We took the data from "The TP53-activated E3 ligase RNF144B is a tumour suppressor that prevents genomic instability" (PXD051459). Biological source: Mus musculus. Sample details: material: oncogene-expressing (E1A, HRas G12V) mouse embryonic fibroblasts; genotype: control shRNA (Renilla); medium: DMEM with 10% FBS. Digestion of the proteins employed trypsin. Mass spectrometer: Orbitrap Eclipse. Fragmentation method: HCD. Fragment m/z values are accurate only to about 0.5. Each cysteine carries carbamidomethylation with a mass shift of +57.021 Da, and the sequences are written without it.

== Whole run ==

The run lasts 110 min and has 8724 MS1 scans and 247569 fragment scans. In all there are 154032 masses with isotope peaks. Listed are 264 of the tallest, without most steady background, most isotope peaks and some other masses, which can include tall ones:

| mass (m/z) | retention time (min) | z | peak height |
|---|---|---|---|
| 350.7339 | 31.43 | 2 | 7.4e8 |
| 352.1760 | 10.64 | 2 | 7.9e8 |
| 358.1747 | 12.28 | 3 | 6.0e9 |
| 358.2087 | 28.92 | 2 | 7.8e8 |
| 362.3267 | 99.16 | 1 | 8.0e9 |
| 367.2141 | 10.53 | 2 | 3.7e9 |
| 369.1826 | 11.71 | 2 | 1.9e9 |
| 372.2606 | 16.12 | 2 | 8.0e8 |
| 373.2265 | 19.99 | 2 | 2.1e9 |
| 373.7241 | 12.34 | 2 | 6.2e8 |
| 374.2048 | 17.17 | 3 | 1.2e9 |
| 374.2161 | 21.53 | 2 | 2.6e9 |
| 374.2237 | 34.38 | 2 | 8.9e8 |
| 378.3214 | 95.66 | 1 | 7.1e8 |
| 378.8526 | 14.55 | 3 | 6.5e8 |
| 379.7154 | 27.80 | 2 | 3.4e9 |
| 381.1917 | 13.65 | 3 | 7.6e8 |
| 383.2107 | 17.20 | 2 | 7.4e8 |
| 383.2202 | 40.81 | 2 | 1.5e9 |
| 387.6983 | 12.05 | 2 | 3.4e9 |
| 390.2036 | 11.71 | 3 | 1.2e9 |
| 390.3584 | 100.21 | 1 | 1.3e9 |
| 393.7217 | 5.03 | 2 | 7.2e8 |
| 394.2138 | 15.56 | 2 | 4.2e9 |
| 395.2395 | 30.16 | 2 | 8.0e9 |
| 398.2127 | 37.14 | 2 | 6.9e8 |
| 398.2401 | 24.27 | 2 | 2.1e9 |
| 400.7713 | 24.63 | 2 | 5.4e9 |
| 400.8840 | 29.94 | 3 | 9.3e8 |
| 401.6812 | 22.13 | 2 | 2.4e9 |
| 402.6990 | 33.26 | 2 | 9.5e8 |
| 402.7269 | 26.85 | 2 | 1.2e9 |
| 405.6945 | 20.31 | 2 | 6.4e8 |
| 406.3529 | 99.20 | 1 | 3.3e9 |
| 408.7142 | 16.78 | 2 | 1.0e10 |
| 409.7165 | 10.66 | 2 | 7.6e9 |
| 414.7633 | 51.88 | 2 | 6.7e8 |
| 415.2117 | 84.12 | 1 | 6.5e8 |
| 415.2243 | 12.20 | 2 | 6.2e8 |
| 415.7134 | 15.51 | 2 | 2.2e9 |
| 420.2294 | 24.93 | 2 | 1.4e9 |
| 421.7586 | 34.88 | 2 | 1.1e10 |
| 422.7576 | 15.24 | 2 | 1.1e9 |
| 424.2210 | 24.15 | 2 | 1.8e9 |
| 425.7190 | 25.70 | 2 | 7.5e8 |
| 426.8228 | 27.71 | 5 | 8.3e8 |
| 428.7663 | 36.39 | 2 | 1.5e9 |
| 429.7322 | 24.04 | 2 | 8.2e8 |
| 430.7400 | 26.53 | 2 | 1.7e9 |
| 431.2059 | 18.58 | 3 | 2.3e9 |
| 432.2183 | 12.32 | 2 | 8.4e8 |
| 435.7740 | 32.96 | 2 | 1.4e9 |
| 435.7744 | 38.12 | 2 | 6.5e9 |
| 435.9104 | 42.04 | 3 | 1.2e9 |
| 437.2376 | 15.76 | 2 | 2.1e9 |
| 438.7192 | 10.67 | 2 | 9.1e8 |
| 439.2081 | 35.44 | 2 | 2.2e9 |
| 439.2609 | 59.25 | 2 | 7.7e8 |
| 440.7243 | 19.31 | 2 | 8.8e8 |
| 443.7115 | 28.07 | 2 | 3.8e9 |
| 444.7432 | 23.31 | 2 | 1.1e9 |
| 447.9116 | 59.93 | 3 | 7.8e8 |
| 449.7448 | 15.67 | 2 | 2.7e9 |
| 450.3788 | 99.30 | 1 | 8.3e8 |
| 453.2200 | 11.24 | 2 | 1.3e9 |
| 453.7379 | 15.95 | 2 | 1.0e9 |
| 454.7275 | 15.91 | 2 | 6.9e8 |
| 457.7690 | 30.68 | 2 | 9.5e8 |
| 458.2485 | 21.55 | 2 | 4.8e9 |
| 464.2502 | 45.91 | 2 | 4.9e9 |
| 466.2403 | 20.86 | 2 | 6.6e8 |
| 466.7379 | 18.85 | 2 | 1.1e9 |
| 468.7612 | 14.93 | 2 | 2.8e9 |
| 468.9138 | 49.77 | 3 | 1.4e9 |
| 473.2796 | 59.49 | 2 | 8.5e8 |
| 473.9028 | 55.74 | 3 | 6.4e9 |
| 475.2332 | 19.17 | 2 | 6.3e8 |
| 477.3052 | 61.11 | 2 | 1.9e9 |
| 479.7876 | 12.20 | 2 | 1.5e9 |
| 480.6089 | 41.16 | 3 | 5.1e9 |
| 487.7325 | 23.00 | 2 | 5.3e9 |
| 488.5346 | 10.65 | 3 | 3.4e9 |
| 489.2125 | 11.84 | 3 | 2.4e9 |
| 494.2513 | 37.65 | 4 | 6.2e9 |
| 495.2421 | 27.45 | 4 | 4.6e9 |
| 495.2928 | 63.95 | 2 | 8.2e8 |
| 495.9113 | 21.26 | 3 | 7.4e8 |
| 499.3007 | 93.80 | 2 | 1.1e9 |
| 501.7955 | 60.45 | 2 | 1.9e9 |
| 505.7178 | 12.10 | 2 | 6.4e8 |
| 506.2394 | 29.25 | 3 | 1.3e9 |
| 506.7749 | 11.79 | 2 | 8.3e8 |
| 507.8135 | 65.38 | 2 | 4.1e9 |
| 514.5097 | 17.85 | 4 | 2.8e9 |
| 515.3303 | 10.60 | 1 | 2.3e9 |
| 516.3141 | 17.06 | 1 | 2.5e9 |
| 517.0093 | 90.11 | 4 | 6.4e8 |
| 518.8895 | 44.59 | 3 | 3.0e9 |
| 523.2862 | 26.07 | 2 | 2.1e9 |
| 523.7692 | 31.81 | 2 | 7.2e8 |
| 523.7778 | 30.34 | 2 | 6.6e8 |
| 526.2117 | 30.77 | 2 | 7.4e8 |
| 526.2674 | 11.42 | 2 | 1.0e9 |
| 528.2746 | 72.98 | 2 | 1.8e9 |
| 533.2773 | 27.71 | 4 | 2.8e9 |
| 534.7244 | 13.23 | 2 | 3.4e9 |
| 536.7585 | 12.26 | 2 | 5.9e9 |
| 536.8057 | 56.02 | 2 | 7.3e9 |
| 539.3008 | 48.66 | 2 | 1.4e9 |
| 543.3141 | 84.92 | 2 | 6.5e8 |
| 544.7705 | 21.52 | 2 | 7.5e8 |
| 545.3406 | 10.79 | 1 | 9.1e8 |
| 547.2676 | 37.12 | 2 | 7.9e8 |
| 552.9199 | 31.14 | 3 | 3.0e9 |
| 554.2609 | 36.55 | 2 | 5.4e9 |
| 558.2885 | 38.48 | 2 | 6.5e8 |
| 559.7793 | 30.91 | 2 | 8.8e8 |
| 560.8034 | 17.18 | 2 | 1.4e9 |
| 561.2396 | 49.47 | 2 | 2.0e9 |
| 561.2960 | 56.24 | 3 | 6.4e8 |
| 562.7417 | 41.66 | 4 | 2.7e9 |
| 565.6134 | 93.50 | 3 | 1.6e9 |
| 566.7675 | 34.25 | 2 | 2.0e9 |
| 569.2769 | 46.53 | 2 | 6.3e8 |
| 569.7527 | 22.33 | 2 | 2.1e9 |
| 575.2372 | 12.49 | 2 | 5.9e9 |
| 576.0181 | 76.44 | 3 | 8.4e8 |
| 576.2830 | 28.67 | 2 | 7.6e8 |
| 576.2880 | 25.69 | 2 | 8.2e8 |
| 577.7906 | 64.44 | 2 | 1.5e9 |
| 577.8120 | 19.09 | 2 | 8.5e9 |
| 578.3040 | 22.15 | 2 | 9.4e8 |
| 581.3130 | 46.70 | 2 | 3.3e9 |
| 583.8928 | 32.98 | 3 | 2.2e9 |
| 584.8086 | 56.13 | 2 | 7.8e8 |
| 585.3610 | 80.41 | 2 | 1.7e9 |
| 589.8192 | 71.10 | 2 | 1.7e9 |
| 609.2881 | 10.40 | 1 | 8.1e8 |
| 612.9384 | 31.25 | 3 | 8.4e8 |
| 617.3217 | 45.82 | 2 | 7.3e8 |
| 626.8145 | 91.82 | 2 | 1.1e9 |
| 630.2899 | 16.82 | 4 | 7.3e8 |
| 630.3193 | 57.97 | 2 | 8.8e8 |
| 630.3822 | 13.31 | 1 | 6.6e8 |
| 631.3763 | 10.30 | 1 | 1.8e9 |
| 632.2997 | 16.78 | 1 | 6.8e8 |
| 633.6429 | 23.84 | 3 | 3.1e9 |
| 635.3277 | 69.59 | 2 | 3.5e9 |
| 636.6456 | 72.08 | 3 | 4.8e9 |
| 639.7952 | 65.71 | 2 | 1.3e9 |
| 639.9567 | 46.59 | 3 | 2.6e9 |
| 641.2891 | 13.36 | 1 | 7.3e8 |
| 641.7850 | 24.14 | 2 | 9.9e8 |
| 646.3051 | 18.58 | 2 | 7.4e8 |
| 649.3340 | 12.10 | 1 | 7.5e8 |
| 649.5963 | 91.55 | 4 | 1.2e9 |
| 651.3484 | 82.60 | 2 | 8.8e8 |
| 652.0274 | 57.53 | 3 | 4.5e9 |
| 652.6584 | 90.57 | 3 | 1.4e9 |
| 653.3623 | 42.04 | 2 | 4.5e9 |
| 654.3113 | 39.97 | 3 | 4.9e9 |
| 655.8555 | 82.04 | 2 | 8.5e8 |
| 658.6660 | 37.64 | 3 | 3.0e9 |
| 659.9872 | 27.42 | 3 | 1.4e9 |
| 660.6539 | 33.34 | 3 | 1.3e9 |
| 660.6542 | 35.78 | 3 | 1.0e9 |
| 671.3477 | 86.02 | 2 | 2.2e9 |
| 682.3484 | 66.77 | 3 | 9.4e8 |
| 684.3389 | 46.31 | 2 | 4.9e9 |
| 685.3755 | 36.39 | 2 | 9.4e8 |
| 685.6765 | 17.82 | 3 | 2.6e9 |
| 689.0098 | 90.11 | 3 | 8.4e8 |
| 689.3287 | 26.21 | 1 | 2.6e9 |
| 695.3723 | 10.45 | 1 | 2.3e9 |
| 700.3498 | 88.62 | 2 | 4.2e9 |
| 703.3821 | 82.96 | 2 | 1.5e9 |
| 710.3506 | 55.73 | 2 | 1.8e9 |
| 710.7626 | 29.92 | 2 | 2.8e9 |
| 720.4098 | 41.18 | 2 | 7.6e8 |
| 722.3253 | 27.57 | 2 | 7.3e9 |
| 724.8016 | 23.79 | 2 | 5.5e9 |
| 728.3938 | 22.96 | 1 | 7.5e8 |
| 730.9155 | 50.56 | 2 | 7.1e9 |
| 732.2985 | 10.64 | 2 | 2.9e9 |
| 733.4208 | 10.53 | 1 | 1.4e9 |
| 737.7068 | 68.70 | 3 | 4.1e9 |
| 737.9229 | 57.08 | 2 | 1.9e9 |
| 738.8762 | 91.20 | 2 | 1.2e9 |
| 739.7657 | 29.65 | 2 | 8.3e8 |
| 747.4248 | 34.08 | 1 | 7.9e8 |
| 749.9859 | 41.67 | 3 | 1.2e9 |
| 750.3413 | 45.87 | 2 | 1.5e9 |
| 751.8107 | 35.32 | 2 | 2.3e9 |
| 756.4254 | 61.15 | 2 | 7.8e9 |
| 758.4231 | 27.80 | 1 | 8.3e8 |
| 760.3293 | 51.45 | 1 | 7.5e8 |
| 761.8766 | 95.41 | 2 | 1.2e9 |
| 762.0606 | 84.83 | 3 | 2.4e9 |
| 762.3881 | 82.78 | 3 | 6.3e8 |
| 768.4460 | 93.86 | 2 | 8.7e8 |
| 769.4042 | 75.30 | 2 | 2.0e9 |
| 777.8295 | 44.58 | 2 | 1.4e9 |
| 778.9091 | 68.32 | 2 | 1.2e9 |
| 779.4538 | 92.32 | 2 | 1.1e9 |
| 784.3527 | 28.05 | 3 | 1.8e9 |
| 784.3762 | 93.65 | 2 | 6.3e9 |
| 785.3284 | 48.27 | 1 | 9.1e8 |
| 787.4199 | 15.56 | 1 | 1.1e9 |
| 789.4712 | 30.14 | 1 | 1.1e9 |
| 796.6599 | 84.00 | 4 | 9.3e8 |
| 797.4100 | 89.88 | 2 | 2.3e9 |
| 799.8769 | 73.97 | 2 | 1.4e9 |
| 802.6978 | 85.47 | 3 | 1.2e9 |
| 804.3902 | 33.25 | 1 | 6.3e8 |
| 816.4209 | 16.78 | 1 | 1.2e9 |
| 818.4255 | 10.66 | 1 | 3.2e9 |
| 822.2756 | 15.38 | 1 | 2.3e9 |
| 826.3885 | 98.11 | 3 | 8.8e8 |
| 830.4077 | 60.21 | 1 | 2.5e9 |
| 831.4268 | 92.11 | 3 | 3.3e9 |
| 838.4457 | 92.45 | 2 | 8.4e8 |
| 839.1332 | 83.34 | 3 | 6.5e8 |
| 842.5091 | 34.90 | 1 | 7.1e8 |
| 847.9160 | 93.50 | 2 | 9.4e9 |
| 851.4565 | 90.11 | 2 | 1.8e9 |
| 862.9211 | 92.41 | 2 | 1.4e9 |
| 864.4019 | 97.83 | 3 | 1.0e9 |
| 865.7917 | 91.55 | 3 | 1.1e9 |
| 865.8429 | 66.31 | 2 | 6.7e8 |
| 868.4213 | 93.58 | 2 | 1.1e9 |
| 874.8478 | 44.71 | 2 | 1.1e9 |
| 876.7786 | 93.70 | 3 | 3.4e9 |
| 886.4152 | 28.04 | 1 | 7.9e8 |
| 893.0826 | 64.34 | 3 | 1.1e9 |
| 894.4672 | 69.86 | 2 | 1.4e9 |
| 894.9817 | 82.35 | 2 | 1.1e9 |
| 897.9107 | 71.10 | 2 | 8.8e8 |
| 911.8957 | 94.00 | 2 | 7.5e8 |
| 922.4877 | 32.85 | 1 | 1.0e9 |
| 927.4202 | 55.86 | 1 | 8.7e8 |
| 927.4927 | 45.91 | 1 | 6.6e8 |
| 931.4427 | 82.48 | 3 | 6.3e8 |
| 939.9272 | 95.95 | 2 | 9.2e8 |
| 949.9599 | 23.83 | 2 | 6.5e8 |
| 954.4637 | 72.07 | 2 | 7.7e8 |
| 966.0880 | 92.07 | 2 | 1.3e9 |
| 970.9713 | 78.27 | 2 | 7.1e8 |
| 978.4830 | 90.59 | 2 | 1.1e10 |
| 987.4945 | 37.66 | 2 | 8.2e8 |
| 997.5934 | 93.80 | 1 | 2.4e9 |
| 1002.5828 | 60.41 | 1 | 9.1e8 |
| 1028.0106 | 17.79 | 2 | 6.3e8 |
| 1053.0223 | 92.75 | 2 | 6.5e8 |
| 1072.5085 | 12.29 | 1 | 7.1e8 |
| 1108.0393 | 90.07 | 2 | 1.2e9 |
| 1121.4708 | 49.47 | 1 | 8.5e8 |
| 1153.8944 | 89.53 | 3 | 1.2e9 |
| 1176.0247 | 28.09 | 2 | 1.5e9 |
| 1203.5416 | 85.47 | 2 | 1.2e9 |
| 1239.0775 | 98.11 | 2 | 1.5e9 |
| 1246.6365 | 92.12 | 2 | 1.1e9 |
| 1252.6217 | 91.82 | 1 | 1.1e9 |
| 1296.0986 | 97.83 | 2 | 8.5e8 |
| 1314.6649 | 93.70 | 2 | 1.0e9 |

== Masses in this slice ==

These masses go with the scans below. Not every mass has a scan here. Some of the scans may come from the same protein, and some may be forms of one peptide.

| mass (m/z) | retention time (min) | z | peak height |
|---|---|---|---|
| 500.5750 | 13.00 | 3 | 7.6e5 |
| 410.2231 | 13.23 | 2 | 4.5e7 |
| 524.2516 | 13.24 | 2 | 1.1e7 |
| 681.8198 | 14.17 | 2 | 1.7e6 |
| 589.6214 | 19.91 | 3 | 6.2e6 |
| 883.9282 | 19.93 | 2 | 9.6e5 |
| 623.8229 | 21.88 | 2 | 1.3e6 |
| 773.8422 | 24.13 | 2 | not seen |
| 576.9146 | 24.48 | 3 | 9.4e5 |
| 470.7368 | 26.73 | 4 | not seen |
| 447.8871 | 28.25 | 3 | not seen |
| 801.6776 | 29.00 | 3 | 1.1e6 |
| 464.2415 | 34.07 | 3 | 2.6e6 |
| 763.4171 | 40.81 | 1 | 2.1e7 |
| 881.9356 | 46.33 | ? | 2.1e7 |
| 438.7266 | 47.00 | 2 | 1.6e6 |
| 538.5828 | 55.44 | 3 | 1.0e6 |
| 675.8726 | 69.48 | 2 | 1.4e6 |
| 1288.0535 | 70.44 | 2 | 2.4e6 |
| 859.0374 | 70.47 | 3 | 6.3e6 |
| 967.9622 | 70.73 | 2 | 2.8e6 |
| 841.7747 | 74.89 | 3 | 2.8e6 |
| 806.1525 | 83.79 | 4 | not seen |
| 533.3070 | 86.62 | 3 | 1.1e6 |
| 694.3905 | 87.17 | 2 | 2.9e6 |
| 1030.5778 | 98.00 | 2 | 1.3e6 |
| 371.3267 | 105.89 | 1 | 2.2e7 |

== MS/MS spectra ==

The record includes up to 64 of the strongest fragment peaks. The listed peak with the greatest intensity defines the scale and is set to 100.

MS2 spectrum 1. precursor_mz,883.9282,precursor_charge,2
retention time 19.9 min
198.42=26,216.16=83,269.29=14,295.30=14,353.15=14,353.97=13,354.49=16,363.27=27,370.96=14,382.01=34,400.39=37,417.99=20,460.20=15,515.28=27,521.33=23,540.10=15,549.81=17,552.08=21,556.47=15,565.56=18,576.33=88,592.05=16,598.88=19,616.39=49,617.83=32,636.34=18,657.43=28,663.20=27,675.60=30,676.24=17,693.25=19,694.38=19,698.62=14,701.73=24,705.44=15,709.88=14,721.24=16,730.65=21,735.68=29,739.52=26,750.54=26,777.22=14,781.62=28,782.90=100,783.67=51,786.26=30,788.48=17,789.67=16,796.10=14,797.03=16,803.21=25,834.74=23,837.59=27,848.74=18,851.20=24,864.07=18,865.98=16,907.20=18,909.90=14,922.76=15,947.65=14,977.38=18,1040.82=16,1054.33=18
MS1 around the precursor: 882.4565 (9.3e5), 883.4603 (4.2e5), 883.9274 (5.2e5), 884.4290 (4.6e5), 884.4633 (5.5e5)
Proposed sequence: SDSKPTPGCSGPGPAPVR (confidence 99%)
Assigned peaks:
y16^2: 782.90
y12^2: 576.33
b6: 616.39
b4-H2O: 400.39
y14^2 or y7-H2O: 675.60
b5: 515.28
y9: 837.59
y15^2: 739.52
y8: 750.54
y5-H2O: 521.33

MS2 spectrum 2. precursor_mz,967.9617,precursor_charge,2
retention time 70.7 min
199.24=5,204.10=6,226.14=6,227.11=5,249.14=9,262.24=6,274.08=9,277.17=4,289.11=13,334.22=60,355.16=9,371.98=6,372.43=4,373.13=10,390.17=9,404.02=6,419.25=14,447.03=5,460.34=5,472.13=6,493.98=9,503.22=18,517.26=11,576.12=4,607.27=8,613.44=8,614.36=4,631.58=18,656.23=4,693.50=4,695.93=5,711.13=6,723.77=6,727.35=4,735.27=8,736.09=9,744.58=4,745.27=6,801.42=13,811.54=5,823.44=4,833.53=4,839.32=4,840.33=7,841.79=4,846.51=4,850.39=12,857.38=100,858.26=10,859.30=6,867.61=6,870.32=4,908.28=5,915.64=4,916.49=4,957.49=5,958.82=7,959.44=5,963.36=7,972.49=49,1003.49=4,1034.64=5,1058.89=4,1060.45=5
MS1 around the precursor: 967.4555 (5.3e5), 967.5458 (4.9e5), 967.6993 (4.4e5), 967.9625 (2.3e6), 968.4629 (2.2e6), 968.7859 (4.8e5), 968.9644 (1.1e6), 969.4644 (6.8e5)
Proposed sequence: IGYICQDIDPEQLQDK (confidence 99%)
Assigned peaks:
y7: 857.38
b3: 334.22
y8: 972.49
y4: 503.22
a4: 419.25
y13^2: 801.42
b7: 850.39
y7 iso1: 858.26
y3-NH3: 373.13
y3: 390.17
b6: 735.27
b5: 607.27
y7-NH3: 840.33
b8: 963.36
y2: 262.24
b9-H2O: 1060.45
y7-H2O: 839.32

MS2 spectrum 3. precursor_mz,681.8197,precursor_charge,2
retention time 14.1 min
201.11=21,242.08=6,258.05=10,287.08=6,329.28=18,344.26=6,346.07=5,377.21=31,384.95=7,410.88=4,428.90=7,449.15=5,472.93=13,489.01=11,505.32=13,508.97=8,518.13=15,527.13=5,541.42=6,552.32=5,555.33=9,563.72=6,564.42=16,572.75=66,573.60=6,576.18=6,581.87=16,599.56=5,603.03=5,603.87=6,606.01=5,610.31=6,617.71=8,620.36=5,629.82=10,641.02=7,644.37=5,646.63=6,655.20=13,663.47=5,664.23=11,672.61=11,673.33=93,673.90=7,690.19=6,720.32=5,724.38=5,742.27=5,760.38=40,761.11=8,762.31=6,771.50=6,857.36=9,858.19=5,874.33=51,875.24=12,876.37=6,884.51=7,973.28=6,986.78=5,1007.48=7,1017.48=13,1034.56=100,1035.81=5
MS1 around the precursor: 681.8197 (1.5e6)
Proposed sequence: SLQCNSPAQTEK (confidence 99%)
Assigned peaks:
y9: 1034.56
y6: 673.33
y10-H2O^2: 572.75
y8: 874.33
y7: 760.38
y3: 377.21
b2: 201.11
b3: 329.28
y10^2: 581.87
y9^2: 518.13
y4: 505.32
y6-H2O: 655.20
y9-NH3: 1017.48
y8 iso1: 875.24
b4: 489.01
y2-H2O: 258.05
y8-NH3: 857.36
y5: 576.18
b6: 690.19
y7-H2O: 742.27

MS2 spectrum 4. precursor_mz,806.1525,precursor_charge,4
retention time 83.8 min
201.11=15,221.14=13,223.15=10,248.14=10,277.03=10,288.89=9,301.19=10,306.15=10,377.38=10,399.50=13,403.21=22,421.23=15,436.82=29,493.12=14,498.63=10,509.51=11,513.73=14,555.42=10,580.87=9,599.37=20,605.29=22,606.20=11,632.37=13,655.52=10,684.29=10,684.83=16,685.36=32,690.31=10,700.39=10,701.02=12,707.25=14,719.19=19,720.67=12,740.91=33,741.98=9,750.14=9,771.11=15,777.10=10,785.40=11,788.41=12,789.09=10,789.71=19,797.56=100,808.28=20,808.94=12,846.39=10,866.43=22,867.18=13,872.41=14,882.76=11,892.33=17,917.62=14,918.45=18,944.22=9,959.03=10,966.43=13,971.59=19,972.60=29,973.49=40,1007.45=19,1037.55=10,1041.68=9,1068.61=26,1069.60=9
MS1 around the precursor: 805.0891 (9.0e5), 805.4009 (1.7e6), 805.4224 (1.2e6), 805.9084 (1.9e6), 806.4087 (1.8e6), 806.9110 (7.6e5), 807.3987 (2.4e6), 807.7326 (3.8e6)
Proposed sequence: TQGSVSAAAGPVGGGGGAMGGLASGGDVEPGLPVEVR (confidence 90%)
Assigned peaks:
b8-NH3: 685.36
y3: 403.21
y8: 866.43
y5: 599.37
b8-H2O: 684.29
y23^2: 1041.68

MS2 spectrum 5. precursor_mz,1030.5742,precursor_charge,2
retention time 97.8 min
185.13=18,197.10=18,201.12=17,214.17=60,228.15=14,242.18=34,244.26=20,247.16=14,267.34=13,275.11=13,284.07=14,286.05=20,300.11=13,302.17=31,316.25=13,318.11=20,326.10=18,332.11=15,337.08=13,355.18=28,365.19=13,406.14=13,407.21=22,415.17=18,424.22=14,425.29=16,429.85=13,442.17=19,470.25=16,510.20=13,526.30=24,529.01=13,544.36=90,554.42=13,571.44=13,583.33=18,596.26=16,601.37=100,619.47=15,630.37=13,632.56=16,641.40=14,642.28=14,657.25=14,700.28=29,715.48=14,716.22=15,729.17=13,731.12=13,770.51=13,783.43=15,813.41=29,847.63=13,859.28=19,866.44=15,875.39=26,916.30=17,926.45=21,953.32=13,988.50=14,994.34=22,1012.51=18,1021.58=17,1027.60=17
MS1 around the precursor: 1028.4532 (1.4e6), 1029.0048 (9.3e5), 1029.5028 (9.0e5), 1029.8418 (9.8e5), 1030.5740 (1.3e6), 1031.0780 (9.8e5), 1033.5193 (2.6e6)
Proposed sequence: QIISFFSPLTILVGPN[+0.9840]GAGK (confidence 95%)
Assigned peaks:
y7: 601.37
y6: 544.36
a2: 214.17
b2: 242.18
y8: 700.28
y9: 813.41
b3: 355.18
y6-H2O: 526.30
y10: 926.45
b4: 442.17
y7-H2O: 583.33
y11: 1027.60
parent-H2O^2: 1021.58
b4-NH3: 425.29
y13^2: 619.47
y4: 332.11
b4-H2O: 424.22
y3: 275.11
b3-H2O: 337.08

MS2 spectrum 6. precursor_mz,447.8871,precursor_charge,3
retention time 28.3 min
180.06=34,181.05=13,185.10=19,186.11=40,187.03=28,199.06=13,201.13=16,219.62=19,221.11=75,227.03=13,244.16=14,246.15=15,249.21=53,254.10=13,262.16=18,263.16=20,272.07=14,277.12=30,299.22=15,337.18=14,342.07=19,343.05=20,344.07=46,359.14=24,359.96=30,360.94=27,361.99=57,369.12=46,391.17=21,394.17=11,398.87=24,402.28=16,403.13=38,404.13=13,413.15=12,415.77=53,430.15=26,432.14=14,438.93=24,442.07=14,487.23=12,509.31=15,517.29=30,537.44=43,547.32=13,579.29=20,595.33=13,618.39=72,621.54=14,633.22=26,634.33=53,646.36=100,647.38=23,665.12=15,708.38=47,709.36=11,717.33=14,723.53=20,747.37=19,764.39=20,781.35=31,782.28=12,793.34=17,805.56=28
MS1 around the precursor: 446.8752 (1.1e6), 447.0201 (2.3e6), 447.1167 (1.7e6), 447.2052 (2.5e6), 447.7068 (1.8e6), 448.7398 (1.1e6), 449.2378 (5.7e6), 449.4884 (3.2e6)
Proposed sequence: DRPPAPEDVSMK (confidence 95%)
Assigned peaks:
b6: 634.33
y6: 708.38
b3: 369.12
b5: 537.44
y7^2: 403.13
y7: 805.56
y8^2: 438.93
y5: 579.29
b2: 272.07
a2: 244.16
parent-H2O^3: 442.07
y9^2: 487.23
y6 iso1: 709.36

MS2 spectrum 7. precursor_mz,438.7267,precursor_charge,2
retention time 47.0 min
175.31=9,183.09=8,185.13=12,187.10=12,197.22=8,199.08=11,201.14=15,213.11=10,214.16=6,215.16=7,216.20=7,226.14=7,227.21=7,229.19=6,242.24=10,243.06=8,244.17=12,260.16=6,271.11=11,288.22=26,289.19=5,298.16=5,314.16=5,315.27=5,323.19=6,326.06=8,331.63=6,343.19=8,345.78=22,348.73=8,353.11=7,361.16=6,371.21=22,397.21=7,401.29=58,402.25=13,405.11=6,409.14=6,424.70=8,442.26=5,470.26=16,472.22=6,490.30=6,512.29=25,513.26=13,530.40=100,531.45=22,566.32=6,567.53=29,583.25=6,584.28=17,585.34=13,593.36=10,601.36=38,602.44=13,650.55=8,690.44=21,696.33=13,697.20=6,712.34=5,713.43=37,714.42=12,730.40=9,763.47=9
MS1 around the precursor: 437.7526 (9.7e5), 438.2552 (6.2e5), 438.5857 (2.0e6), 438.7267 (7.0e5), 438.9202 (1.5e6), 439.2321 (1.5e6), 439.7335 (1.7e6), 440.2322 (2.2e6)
Proposed sequence: unassigned

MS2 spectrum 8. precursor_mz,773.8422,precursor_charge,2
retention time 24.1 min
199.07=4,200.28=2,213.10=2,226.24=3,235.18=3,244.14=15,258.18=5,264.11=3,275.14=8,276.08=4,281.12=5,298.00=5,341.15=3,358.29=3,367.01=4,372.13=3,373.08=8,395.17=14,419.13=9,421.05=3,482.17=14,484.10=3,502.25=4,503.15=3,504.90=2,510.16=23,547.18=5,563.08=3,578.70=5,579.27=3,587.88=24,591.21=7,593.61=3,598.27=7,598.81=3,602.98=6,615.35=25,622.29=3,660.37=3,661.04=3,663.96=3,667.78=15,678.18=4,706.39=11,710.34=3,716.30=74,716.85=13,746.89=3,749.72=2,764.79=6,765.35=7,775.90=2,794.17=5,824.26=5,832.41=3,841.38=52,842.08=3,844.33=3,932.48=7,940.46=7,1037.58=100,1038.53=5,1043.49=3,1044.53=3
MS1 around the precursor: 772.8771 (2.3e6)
Proposed sequence: DPCHPVPEPCNPK (confidence 99%)
Assigned peaks:
y9: 1037.58
y12^2: 716.30
y7: 841.38
y5: 615.35
y10^2: 587.88
b4: 510.16
y11^2: 667.78
y2: 244.14
a4: 482.17
b6: 706.39
b3: 373.08
y5-NH3: 598.27
y8: 940.46
b8: 932.48
y9 iso1: 1038.53
y3: 358.29
a5: 579.27
y3-NH3: 341.15
y2-H2O: 226.24
b2: 213.10

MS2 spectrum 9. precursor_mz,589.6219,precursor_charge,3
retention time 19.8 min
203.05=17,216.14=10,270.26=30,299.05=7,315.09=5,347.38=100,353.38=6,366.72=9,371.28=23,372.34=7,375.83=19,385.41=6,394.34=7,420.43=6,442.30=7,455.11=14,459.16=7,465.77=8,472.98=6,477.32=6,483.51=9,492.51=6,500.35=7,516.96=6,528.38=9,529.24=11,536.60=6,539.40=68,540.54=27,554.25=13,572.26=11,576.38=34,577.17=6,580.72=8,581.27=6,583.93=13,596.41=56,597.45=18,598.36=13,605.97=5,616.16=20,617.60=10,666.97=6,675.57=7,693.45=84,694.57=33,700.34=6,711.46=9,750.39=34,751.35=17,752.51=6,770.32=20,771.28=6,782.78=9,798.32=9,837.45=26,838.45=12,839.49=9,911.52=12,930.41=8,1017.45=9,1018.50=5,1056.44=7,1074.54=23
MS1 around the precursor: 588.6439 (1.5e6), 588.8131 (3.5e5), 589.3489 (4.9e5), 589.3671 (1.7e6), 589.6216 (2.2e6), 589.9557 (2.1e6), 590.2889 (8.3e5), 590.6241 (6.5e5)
The same neutral mass as scan 1, at another charge and at about the same time. Shared peaks include scan 1's b6, y8, y9, y12^2 and y16^2.
Proposed sequence: SDSKPTPGCSGPGPAPVR (confidence 99%)
Assigned peaks:
y7^2: 347.38
y7: 693.45
y5: 539.40
y6: 596.41
y8: 750.39
y12^2: 576.38
y7 iso1: 694.57
y5^2: 270.26
y5 iso1: 540.54
y9: 837.45
b11: 1074.54
y3: 371.28
b6: 616.16
b8: 770.32
y8^2: 375.83
y6 iso1: 597.45
y8 iso1: 751.35
b2: 203.05
parent-H2O^3: 583.93
y9 iso1: 838.45
b10: 1017.45
y16^2: 782.78
b9: 930.41
b9^2: 465.77
y4: 442.30
y3 iso1: 372.34
b10-H2O^2: 500.35
b11-H2O: 1056.44
b8 iso1: 771.28
b10 iso1: 1018.50
b13-H2O^2: 605.97

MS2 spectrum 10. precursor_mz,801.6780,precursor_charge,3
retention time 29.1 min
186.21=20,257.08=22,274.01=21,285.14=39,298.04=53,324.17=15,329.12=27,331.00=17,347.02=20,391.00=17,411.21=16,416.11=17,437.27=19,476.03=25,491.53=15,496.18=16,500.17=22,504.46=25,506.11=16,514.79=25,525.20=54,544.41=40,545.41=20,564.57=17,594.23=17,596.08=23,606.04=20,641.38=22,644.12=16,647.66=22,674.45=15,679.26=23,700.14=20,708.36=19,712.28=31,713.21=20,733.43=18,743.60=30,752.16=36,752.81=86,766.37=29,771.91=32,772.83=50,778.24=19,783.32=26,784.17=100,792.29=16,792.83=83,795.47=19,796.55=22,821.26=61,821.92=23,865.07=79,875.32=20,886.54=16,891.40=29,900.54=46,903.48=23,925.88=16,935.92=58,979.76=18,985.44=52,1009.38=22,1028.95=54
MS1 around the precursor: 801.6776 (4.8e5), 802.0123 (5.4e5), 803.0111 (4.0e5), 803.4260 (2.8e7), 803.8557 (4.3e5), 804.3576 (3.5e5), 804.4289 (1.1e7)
Proposed sequence: SMQSVAASPEQEAPDSQDCTHK (confidence 99%)
Assigned peaks:
y15^2: 865.07
y14^2: 821.26
y17^2: 935.92
y19^2: 1028.95
y18^2: 985.44
y13^2 or y21^3: 772.83
y16^2: 900.54
y9^2: 544.41
b3-H2O: 329.12
b3: 347.02
y7: 875.32
y12^2: 708.36
b4-H2O: 416.11
y11^2: 644.12

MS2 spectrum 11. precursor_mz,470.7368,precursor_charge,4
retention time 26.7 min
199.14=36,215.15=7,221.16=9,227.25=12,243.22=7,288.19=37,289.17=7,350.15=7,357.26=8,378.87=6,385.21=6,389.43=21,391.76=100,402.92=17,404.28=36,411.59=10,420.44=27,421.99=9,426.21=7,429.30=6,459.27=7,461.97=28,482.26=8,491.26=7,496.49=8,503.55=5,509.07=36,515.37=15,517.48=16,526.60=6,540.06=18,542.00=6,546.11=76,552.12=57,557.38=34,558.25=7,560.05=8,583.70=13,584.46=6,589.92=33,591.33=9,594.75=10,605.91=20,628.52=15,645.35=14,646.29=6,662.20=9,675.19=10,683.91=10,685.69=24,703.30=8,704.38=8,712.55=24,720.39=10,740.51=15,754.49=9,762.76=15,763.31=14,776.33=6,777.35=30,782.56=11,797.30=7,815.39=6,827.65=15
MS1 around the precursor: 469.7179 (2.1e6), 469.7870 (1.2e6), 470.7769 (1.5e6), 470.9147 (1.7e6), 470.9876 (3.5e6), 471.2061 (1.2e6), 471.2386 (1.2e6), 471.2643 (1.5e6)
Proposed sequence: LLETTDRPDGHQNN[+0.9840]LR (confidence 90%); else LLETTDRPDGHQN[+0.9840]NLR (confidence 5%)
These differ only in where the modification sits.
Assigned peaks, assuming the first:
y6^2: 391.76
y14^3: 552.12
y2: 288.19
a2: 199.14
y13^3: 509.07
y15^3: 589.92
y7^2: 420.44
y12^2: 712.55
y4 or y9-H2O^2: 517.48
y14^2: 827.65
y13^2: 762.76
y5: 645.35
b2: 227.25
y6: 782.56
y11^2: 662.20
y3-H2O: 385.21
y5 iso1: 646.29

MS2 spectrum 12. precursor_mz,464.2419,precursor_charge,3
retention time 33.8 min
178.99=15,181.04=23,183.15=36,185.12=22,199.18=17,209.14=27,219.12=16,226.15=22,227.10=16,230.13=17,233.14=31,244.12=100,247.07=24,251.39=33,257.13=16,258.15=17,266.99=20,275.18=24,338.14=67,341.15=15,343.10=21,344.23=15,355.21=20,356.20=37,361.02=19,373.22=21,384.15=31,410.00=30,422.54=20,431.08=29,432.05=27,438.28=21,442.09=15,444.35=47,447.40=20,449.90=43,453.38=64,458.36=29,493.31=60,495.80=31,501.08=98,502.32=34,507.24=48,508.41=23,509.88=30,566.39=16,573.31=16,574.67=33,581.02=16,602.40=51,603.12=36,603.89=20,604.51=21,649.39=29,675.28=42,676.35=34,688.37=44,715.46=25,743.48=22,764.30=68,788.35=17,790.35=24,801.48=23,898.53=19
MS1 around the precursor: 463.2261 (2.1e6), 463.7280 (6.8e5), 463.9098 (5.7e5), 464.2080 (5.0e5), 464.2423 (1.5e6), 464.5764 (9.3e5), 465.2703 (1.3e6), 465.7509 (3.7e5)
Proposed sequence: HAFHPIDSLEPK (confidence 99%)
Assigned peaks:
y2: 244.12
b3-H2O: 338.14
b8^2: 453.38
b4: 493.31
y6: 688.37
y8^2: 449.90
b3: 356.20
b10^2: 574.67
b7^2: 410.00
parent-H2O^3: 458.36
b2: 209.14
a2: 181.04
y7: 801.48
y2-H2O: 226.15
y3: 373.22
y3-H2O: 355.21
y8: 898.53
y5: 573.31

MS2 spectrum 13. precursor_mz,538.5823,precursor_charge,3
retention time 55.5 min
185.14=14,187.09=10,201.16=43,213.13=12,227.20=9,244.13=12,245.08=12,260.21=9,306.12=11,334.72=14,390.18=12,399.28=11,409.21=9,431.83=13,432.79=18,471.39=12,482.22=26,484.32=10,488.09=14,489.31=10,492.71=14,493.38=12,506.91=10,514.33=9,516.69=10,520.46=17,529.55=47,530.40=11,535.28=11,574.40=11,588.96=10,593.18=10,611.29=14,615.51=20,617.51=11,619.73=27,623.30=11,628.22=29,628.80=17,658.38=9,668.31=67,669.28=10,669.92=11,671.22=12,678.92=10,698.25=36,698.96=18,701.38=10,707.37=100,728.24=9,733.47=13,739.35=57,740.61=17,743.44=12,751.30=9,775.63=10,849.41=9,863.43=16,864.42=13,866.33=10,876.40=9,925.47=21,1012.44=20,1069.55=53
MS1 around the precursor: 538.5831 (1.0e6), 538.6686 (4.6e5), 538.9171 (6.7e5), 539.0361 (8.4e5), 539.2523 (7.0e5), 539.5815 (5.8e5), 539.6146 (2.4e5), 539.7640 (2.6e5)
Proposed sequence: SLGTWGSWAGPDHDK (confidence 99%)
Assigned peaks:
y13^2: 707.37
y6: 668.31
y7: 739.35
y10: 1069.55
b2: 201.16
y11^2: 628.22
y8: 925.47
y9: 1012.44
y6^2: 334.72
y5: 611.29
y2-H2O: 244.13
b10-H2O^2: 493.38
y10^2: 535.28
y3: 399.28
y5^2: 306.12
y9^2: 506.91
y12^2: 678.92
y6 iso1: 669.28
y4: 514.33

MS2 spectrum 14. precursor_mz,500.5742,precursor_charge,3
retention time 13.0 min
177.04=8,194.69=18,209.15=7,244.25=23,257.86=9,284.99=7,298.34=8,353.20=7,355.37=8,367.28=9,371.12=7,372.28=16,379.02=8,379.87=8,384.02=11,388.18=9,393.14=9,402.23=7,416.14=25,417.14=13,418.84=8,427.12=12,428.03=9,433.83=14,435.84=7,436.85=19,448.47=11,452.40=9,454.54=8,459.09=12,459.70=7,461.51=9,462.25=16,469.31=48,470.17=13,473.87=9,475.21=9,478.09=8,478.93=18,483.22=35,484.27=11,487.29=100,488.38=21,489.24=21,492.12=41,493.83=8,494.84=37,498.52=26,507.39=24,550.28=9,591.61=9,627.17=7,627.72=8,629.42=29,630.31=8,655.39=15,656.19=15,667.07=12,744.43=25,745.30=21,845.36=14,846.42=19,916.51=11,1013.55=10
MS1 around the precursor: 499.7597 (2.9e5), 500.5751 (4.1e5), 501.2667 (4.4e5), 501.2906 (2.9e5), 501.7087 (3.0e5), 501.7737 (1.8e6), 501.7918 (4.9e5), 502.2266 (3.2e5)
Proposed sequence: RCVAPATDCPPQK (confidence 99%)
Assigned peaks:
b4: 487.29
y4: 469.31
parent-H2O^3: 494.84
y5: 629.42
y6: 744.43
b3: 416.14
y9^2 or b9-H2O^2: 507.39
b4^2: 244.25
b4 iso1: 488.38
y3: 372.28
b6: 655.39
y7: 845.36
y4 iso1: 470.17
y8^2: 459.09
y8: 916.51
y9: 1013.55
a3: 388.18
b7^2: 379.02
y5 iso1: 630.31

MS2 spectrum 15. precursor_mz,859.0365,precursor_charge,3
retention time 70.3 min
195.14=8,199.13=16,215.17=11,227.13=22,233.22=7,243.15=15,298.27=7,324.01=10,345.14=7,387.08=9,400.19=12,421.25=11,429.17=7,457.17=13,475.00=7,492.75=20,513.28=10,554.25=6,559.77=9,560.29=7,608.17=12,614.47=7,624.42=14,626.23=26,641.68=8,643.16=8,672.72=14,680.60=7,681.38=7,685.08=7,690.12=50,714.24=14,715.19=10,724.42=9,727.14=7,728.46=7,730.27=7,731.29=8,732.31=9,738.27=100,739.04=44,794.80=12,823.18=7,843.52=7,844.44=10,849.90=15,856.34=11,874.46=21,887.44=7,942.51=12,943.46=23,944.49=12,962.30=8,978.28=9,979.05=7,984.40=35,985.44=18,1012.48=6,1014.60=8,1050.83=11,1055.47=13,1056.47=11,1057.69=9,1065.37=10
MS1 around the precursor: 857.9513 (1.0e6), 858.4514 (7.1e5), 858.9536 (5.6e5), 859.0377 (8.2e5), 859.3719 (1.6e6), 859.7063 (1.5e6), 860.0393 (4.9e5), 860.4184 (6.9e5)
Proposed sequence: ELMTPAACPEPPPEAPSDGDHDEL (confidence 99%)
Assigned peaks:
y14^2: 738.27
y13^2: 690.12
y9: 984.40
a9: 943.46
b8: 874.46
y9^2: 492.75
y9 iso1: 985.44
b2: 243.15
b7: 714.24
b4-H2O: 457.17
y10: 1055.47
y20^2: 1050.83
b8-H2O: 856.34
a2: 215.17
y4: 513.28
y8: 887.44
b5-H2O: 554.25

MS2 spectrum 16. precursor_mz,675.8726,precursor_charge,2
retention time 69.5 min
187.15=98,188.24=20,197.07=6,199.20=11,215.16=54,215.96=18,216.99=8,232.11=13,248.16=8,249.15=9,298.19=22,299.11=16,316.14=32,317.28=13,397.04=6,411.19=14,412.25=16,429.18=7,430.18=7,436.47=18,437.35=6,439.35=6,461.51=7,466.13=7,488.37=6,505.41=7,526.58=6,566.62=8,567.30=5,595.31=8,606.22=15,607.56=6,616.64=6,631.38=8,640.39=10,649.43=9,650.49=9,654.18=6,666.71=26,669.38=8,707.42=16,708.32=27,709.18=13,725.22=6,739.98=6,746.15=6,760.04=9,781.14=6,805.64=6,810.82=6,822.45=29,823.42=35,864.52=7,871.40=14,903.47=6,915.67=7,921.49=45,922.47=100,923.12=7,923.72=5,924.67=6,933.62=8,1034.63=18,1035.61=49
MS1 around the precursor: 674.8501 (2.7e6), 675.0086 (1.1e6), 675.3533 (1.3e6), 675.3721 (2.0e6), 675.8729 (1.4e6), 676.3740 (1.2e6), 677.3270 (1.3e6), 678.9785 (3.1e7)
Proposed sequence: TLTLVDTGIGMTK via the M+1 peak (confidence 90%)
Assigned peaks:
a2: 187.15
b2: 215.16
y9: 921.49
b3: 316.14
y8: 822.45
parent-H2O^2: 666.71
b3-H2O: 298.19
y10: 1034.63
y7: 707.42
y6: 606.22
b4-H2O: 411.19
y2: 248.16
b4: 429.18
b2-H2O: 197.07
y9-H2O: 903.47

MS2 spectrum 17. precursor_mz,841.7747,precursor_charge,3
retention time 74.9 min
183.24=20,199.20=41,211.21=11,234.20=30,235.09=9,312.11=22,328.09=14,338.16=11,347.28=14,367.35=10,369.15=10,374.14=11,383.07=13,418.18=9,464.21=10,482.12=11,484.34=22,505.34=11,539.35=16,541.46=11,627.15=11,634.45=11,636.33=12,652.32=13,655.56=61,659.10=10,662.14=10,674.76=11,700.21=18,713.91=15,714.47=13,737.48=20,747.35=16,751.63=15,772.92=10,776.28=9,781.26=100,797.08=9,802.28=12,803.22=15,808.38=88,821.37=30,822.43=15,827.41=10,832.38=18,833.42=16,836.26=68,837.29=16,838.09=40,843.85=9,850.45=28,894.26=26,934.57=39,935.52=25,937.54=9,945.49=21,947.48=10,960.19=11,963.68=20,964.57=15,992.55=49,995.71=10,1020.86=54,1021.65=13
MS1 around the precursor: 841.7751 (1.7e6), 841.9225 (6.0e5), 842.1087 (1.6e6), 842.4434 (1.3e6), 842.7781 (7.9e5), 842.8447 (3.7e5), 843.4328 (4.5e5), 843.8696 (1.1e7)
Proposed sequence: THRLITLADHICQ[+0.9840]IITQDFAR (confidence 30%)
Assigned peaks:
b13^2: 781.26
y20^3: 808.38
parent-H2O^3: 836.26
y7: 850.45
b15^2: 894.26
y8: 963.68
y6: 737.48
y8 iso1: 964.57
y5: 636.33
y10^2: 627.15
a2: 211.21
a3: 367.35

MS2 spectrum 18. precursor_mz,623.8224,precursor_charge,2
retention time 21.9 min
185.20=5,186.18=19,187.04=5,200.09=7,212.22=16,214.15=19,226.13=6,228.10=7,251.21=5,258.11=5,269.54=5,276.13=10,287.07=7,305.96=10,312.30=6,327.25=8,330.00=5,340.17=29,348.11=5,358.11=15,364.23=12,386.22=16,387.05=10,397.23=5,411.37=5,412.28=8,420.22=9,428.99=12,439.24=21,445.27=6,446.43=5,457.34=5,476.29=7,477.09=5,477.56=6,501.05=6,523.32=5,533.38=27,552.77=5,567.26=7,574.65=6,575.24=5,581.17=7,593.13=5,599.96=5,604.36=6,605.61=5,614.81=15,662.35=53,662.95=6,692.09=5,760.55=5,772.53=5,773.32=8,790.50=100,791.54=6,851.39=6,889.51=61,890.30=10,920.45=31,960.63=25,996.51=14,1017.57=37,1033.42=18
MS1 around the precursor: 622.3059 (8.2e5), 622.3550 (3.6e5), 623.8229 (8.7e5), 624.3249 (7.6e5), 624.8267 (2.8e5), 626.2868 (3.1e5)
Proposed sequence: GTAGAVQEGSITR (confidence 99%)
Assigned peaks:
y7: 790.50
y8: 889.51
y6: 662.35
y10: 1017.57
b5-H2O: 340.17
y5: 533.38
y9: 960.63
b6-H2O: 439.24
b3-H2O: 212.22
b5: 358.11
parent-H2O^2: 614.81
y2: 276.13
y7-NH3: 773.32
y4: 476.29
b7-H2O: 567.26
b4: 287.07
y7 iso1: 791.54
y8^2: 445.27
y2-H2O: 258.11
y7-H2O: 772.53
b6: 457.34

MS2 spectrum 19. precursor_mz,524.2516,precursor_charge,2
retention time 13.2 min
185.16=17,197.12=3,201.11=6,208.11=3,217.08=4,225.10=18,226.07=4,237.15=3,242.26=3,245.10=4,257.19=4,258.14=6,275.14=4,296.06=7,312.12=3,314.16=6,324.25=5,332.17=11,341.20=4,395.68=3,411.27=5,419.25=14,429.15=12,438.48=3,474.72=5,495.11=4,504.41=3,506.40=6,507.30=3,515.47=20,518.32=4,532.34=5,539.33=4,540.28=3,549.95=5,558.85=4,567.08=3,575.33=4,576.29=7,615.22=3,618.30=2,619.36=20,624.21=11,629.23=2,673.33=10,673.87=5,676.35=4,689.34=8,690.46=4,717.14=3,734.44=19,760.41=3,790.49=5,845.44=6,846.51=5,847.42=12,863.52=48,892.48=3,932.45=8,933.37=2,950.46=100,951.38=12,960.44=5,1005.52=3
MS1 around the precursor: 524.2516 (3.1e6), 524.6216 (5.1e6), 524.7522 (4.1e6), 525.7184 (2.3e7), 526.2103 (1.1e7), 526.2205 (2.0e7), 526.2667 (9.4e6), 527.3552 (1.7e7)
Proposed sequence: PSEDSLSGQK (confidence 99%)
Assigned peaks:
y9: 950.46
y8: 863.52
parent-H2O^2: 515.47
y6: 619.36
y7: 734.44
b2: 185.16
y4: 419.25
y9 iso1: 951.38
b4: 429.15
y3: 332.17
y9-H2O: 932.45
b3-H2O: 296.06
y8-H2O: 845.44
y5: 532.34
b4-H2O: 411.27
y2: 275.14
y2-H2O: 257.19
b6: 629.23

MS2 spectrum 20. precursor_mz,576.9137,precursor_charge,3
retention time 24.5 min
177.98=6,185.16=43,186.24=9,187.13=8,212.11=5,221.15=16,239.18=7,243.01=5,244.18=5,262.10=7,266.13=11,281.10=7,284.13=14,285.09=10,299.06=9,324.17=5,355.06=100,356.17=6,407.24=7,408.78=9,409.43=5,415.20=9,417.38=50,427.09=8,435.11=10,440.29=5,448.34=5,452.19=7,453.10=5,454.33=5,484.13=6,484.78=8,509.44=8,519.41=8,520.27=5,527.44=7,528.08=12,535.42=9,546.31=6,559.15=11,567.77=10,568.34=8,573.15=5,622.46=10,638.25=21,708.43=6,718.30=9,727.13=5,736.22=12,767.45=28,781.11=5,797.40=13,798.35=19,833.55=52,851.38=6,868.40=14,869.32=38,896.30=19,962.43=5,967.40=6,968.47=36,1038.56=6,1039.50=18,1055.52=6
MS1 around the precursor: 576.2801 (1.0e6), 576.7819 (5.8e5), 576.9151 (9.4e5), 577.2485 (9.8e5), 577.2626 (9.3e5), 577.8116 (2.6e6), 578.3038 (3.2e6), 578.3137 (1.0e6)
Proposed sequence: HQWGEEEPNSQMEK (confidence 99%)
Assigned peaks:
y7: 833.55
y7^2: 417.38
b6: 767.45
b5: 638.25
b7: 896.30
y6: 736.22
b2: 266.13
y5: 622.46
b3-NH3: 435.11
y6-H2O or b12-H2O^2: 718.30
y4: 535.42
b4: 509.44
b3: 452.19
y3: 407.24
y9^2: 546.31
y8: 962.43

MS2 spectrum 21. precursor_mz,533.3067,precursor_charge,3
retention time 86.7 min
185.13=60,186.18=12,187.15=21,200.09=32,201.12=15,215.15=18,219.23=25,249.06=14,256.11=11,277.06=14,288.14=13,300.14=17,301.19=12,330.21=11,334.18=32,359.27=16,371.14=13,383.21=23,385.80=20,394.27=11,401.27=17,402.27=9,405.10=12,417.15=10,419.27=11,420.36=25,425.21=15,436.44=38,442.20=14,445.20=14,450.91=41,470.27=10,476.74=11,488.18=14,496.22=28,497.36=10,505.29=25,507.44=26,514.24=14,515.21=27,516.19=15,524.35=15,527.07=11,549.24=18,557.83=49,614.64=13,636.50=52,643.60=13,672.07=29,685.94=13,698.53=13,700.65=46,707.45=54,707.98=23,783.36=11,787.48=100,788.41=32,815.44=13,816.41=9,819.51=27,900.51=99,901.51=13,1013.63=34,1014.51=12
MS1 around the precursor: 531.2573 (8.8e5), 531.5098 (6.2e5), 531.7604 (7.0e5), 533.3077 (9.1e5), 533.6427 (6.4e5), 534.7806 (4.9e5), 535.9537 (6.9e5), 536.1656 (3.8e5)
Proposed sequence: AIADITLLSGFHALR (confidence 99%)
Assigned peaks:
y7: 787.48
y8: 900.51
b2: 185.13
y13^2: 707.45
y10^2: 557.83
y8^2: 450.91
y9: 1013.63
y7 iso1: 788.41
y12^2: 672.07
y4: 496.22
y9^2: 507.44
y3: 359.27
b4: 371.14
y11^2: 614.64
y2: 288.14
y8 iso1: 901.51
b7 or y13-H2O^2: 698.53
y9 iso1: 1014.51
y7^2: 394.27
b3: 256.11
y4 iso1: 497.36

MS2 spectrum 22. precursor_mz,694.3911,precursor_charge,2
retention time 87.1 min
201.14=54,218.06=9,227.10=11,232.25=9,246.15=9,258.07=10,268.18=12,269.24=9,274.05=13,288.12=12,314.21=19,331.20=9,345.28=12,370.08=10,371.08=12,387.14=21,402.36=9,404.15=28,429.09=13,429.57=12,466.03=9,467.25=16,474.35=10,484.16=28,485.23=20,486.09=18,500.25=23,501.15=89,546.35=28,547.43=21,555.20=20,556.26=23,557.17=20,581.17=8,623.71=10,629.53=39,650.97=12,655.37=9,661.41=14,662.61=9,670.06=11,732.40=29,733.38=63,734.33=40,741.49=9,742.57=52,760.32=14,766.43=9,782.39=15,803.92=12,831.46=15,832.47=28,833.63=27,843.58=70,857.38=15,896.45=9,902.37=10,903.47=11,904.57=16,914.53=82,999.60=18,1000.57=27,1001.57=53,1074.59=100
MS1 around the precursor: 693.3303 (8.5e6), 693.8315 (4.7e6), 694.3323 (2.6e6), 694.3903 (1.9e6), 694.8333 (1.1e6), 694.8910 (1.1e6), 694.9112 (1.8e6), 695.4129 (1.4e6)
Proposed sequence: SLLCATLQNVLR (confidence 99%)
Assigned peaks:
y9: 1074.59
y4: 501.15
y8: 914.53
y7: 843.58
b2: 201.14
b9: 1001.57
y6: 742.57
y5: 629.53
b3: 314.21
y11^2: 650.97
y2: 288.12
b4: 474.35
b7-H2O: 741.49

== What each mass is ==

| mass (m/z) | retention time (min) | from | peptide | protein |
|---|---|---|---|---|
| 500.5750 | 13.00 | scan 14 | RCVAPATDCPPQK | Tpx2 |
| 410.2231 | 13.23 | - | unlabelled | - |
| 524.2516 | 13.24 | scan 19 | PSEDSLSGQK | Fxr2 |
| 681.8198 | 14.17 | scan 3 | SLQCNSPAQTEK | Cggbp1 |
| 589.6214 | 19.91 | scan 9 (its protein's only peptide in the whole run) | SDSKPTPGCSGPGPAPVR | Tsen15 (rests on one peptide) |
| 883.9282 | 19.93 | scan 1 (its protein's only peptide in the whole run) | SDSKPTPGCSGPGPAPVR | Tsen15 (rests on one peptide) |
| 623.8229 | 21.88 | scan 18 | GTAGAVQEGSITR | Ncor1 |
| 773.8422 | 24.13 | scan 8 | DPCHPVPEPCNPK | Sprr1a |
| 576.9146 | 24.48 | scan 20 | HQWGEEEPNSQMEK | Slu7 |
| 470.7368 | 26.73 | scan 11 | LLETTDRPDGHQNN[+0.9840]LR (site uncertain) | Kpnb1 |
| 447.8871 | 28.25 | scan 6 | DRPPAPEDVSMK | Ccnb2 |
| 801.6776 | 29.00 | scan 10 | SMQSVAASPEQEAPDSQDCTHK | Golga4 |
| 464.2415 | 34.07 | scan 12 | HAFHPIDSLEPK | Ap3b1 |
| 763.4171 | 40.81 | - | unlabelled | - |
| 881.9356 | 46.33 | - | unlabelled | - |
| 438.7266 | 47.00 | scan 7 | unlabelled | - |
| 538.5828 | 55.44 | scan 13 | SLGTWGSWAGPDHDK | Prkcsh |
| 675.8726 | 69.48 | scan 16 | TLTLVDTGIGMTK via the M+1 peak | Hsp90ab1 (or a close relative) |
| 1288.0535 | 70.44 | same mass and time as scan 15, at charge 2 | ELMTPAACPEPPPEAPSDGDHDEL | Prkcsh |
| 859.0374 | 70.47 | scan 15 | ELMTPAACPEPPPEAPSDGDHDEL | Prkcsh |
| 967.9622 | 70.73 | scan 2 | IGYICQDIDPEQLQDK | Kpnb1 |
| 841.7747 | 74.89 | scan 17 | THRLITLADHICQ[+0.9840]IITQDFAR (only a guess) | Ncor1, if the peptide is right |
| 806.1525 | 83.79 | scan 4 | TQGSVSAAAGPVGGGGGAMGGLASGGDVEPGLPVEVR | Fxr2 |
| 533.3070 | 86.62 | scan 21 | AIADITLLSGFHALR | C4b (or a close relative) |
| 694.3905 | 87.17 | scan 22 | SLLCATLQNVLR | Kpnb1 |
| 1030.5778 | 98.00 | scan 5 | QIISFFSPLTILVGPN[+0.9840]GAGK | Rad50 |
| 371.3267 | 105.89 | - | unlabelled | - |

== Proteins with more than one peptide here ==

- Scans 2, 11 and 22: 3 peptides of Importin subunit beta-1 (Kpnb1, P70168). These scans cover residues 154-169, 510-525 and 582-593 of its 876 residues.
- Scans 4 and 19: 2 peptides of FMR1 autosomal homolog 2 (Fxr2, A0A991EKZ2). These scans cover residues 58-94 and 709-718 of its 749 residues.
- Scans 13 and 15: 2 peptides of Glucosidase 2 subunit beta (Prkcsh, O08795). These scans cover residues 438-452 and 498-521 of its 521 residues.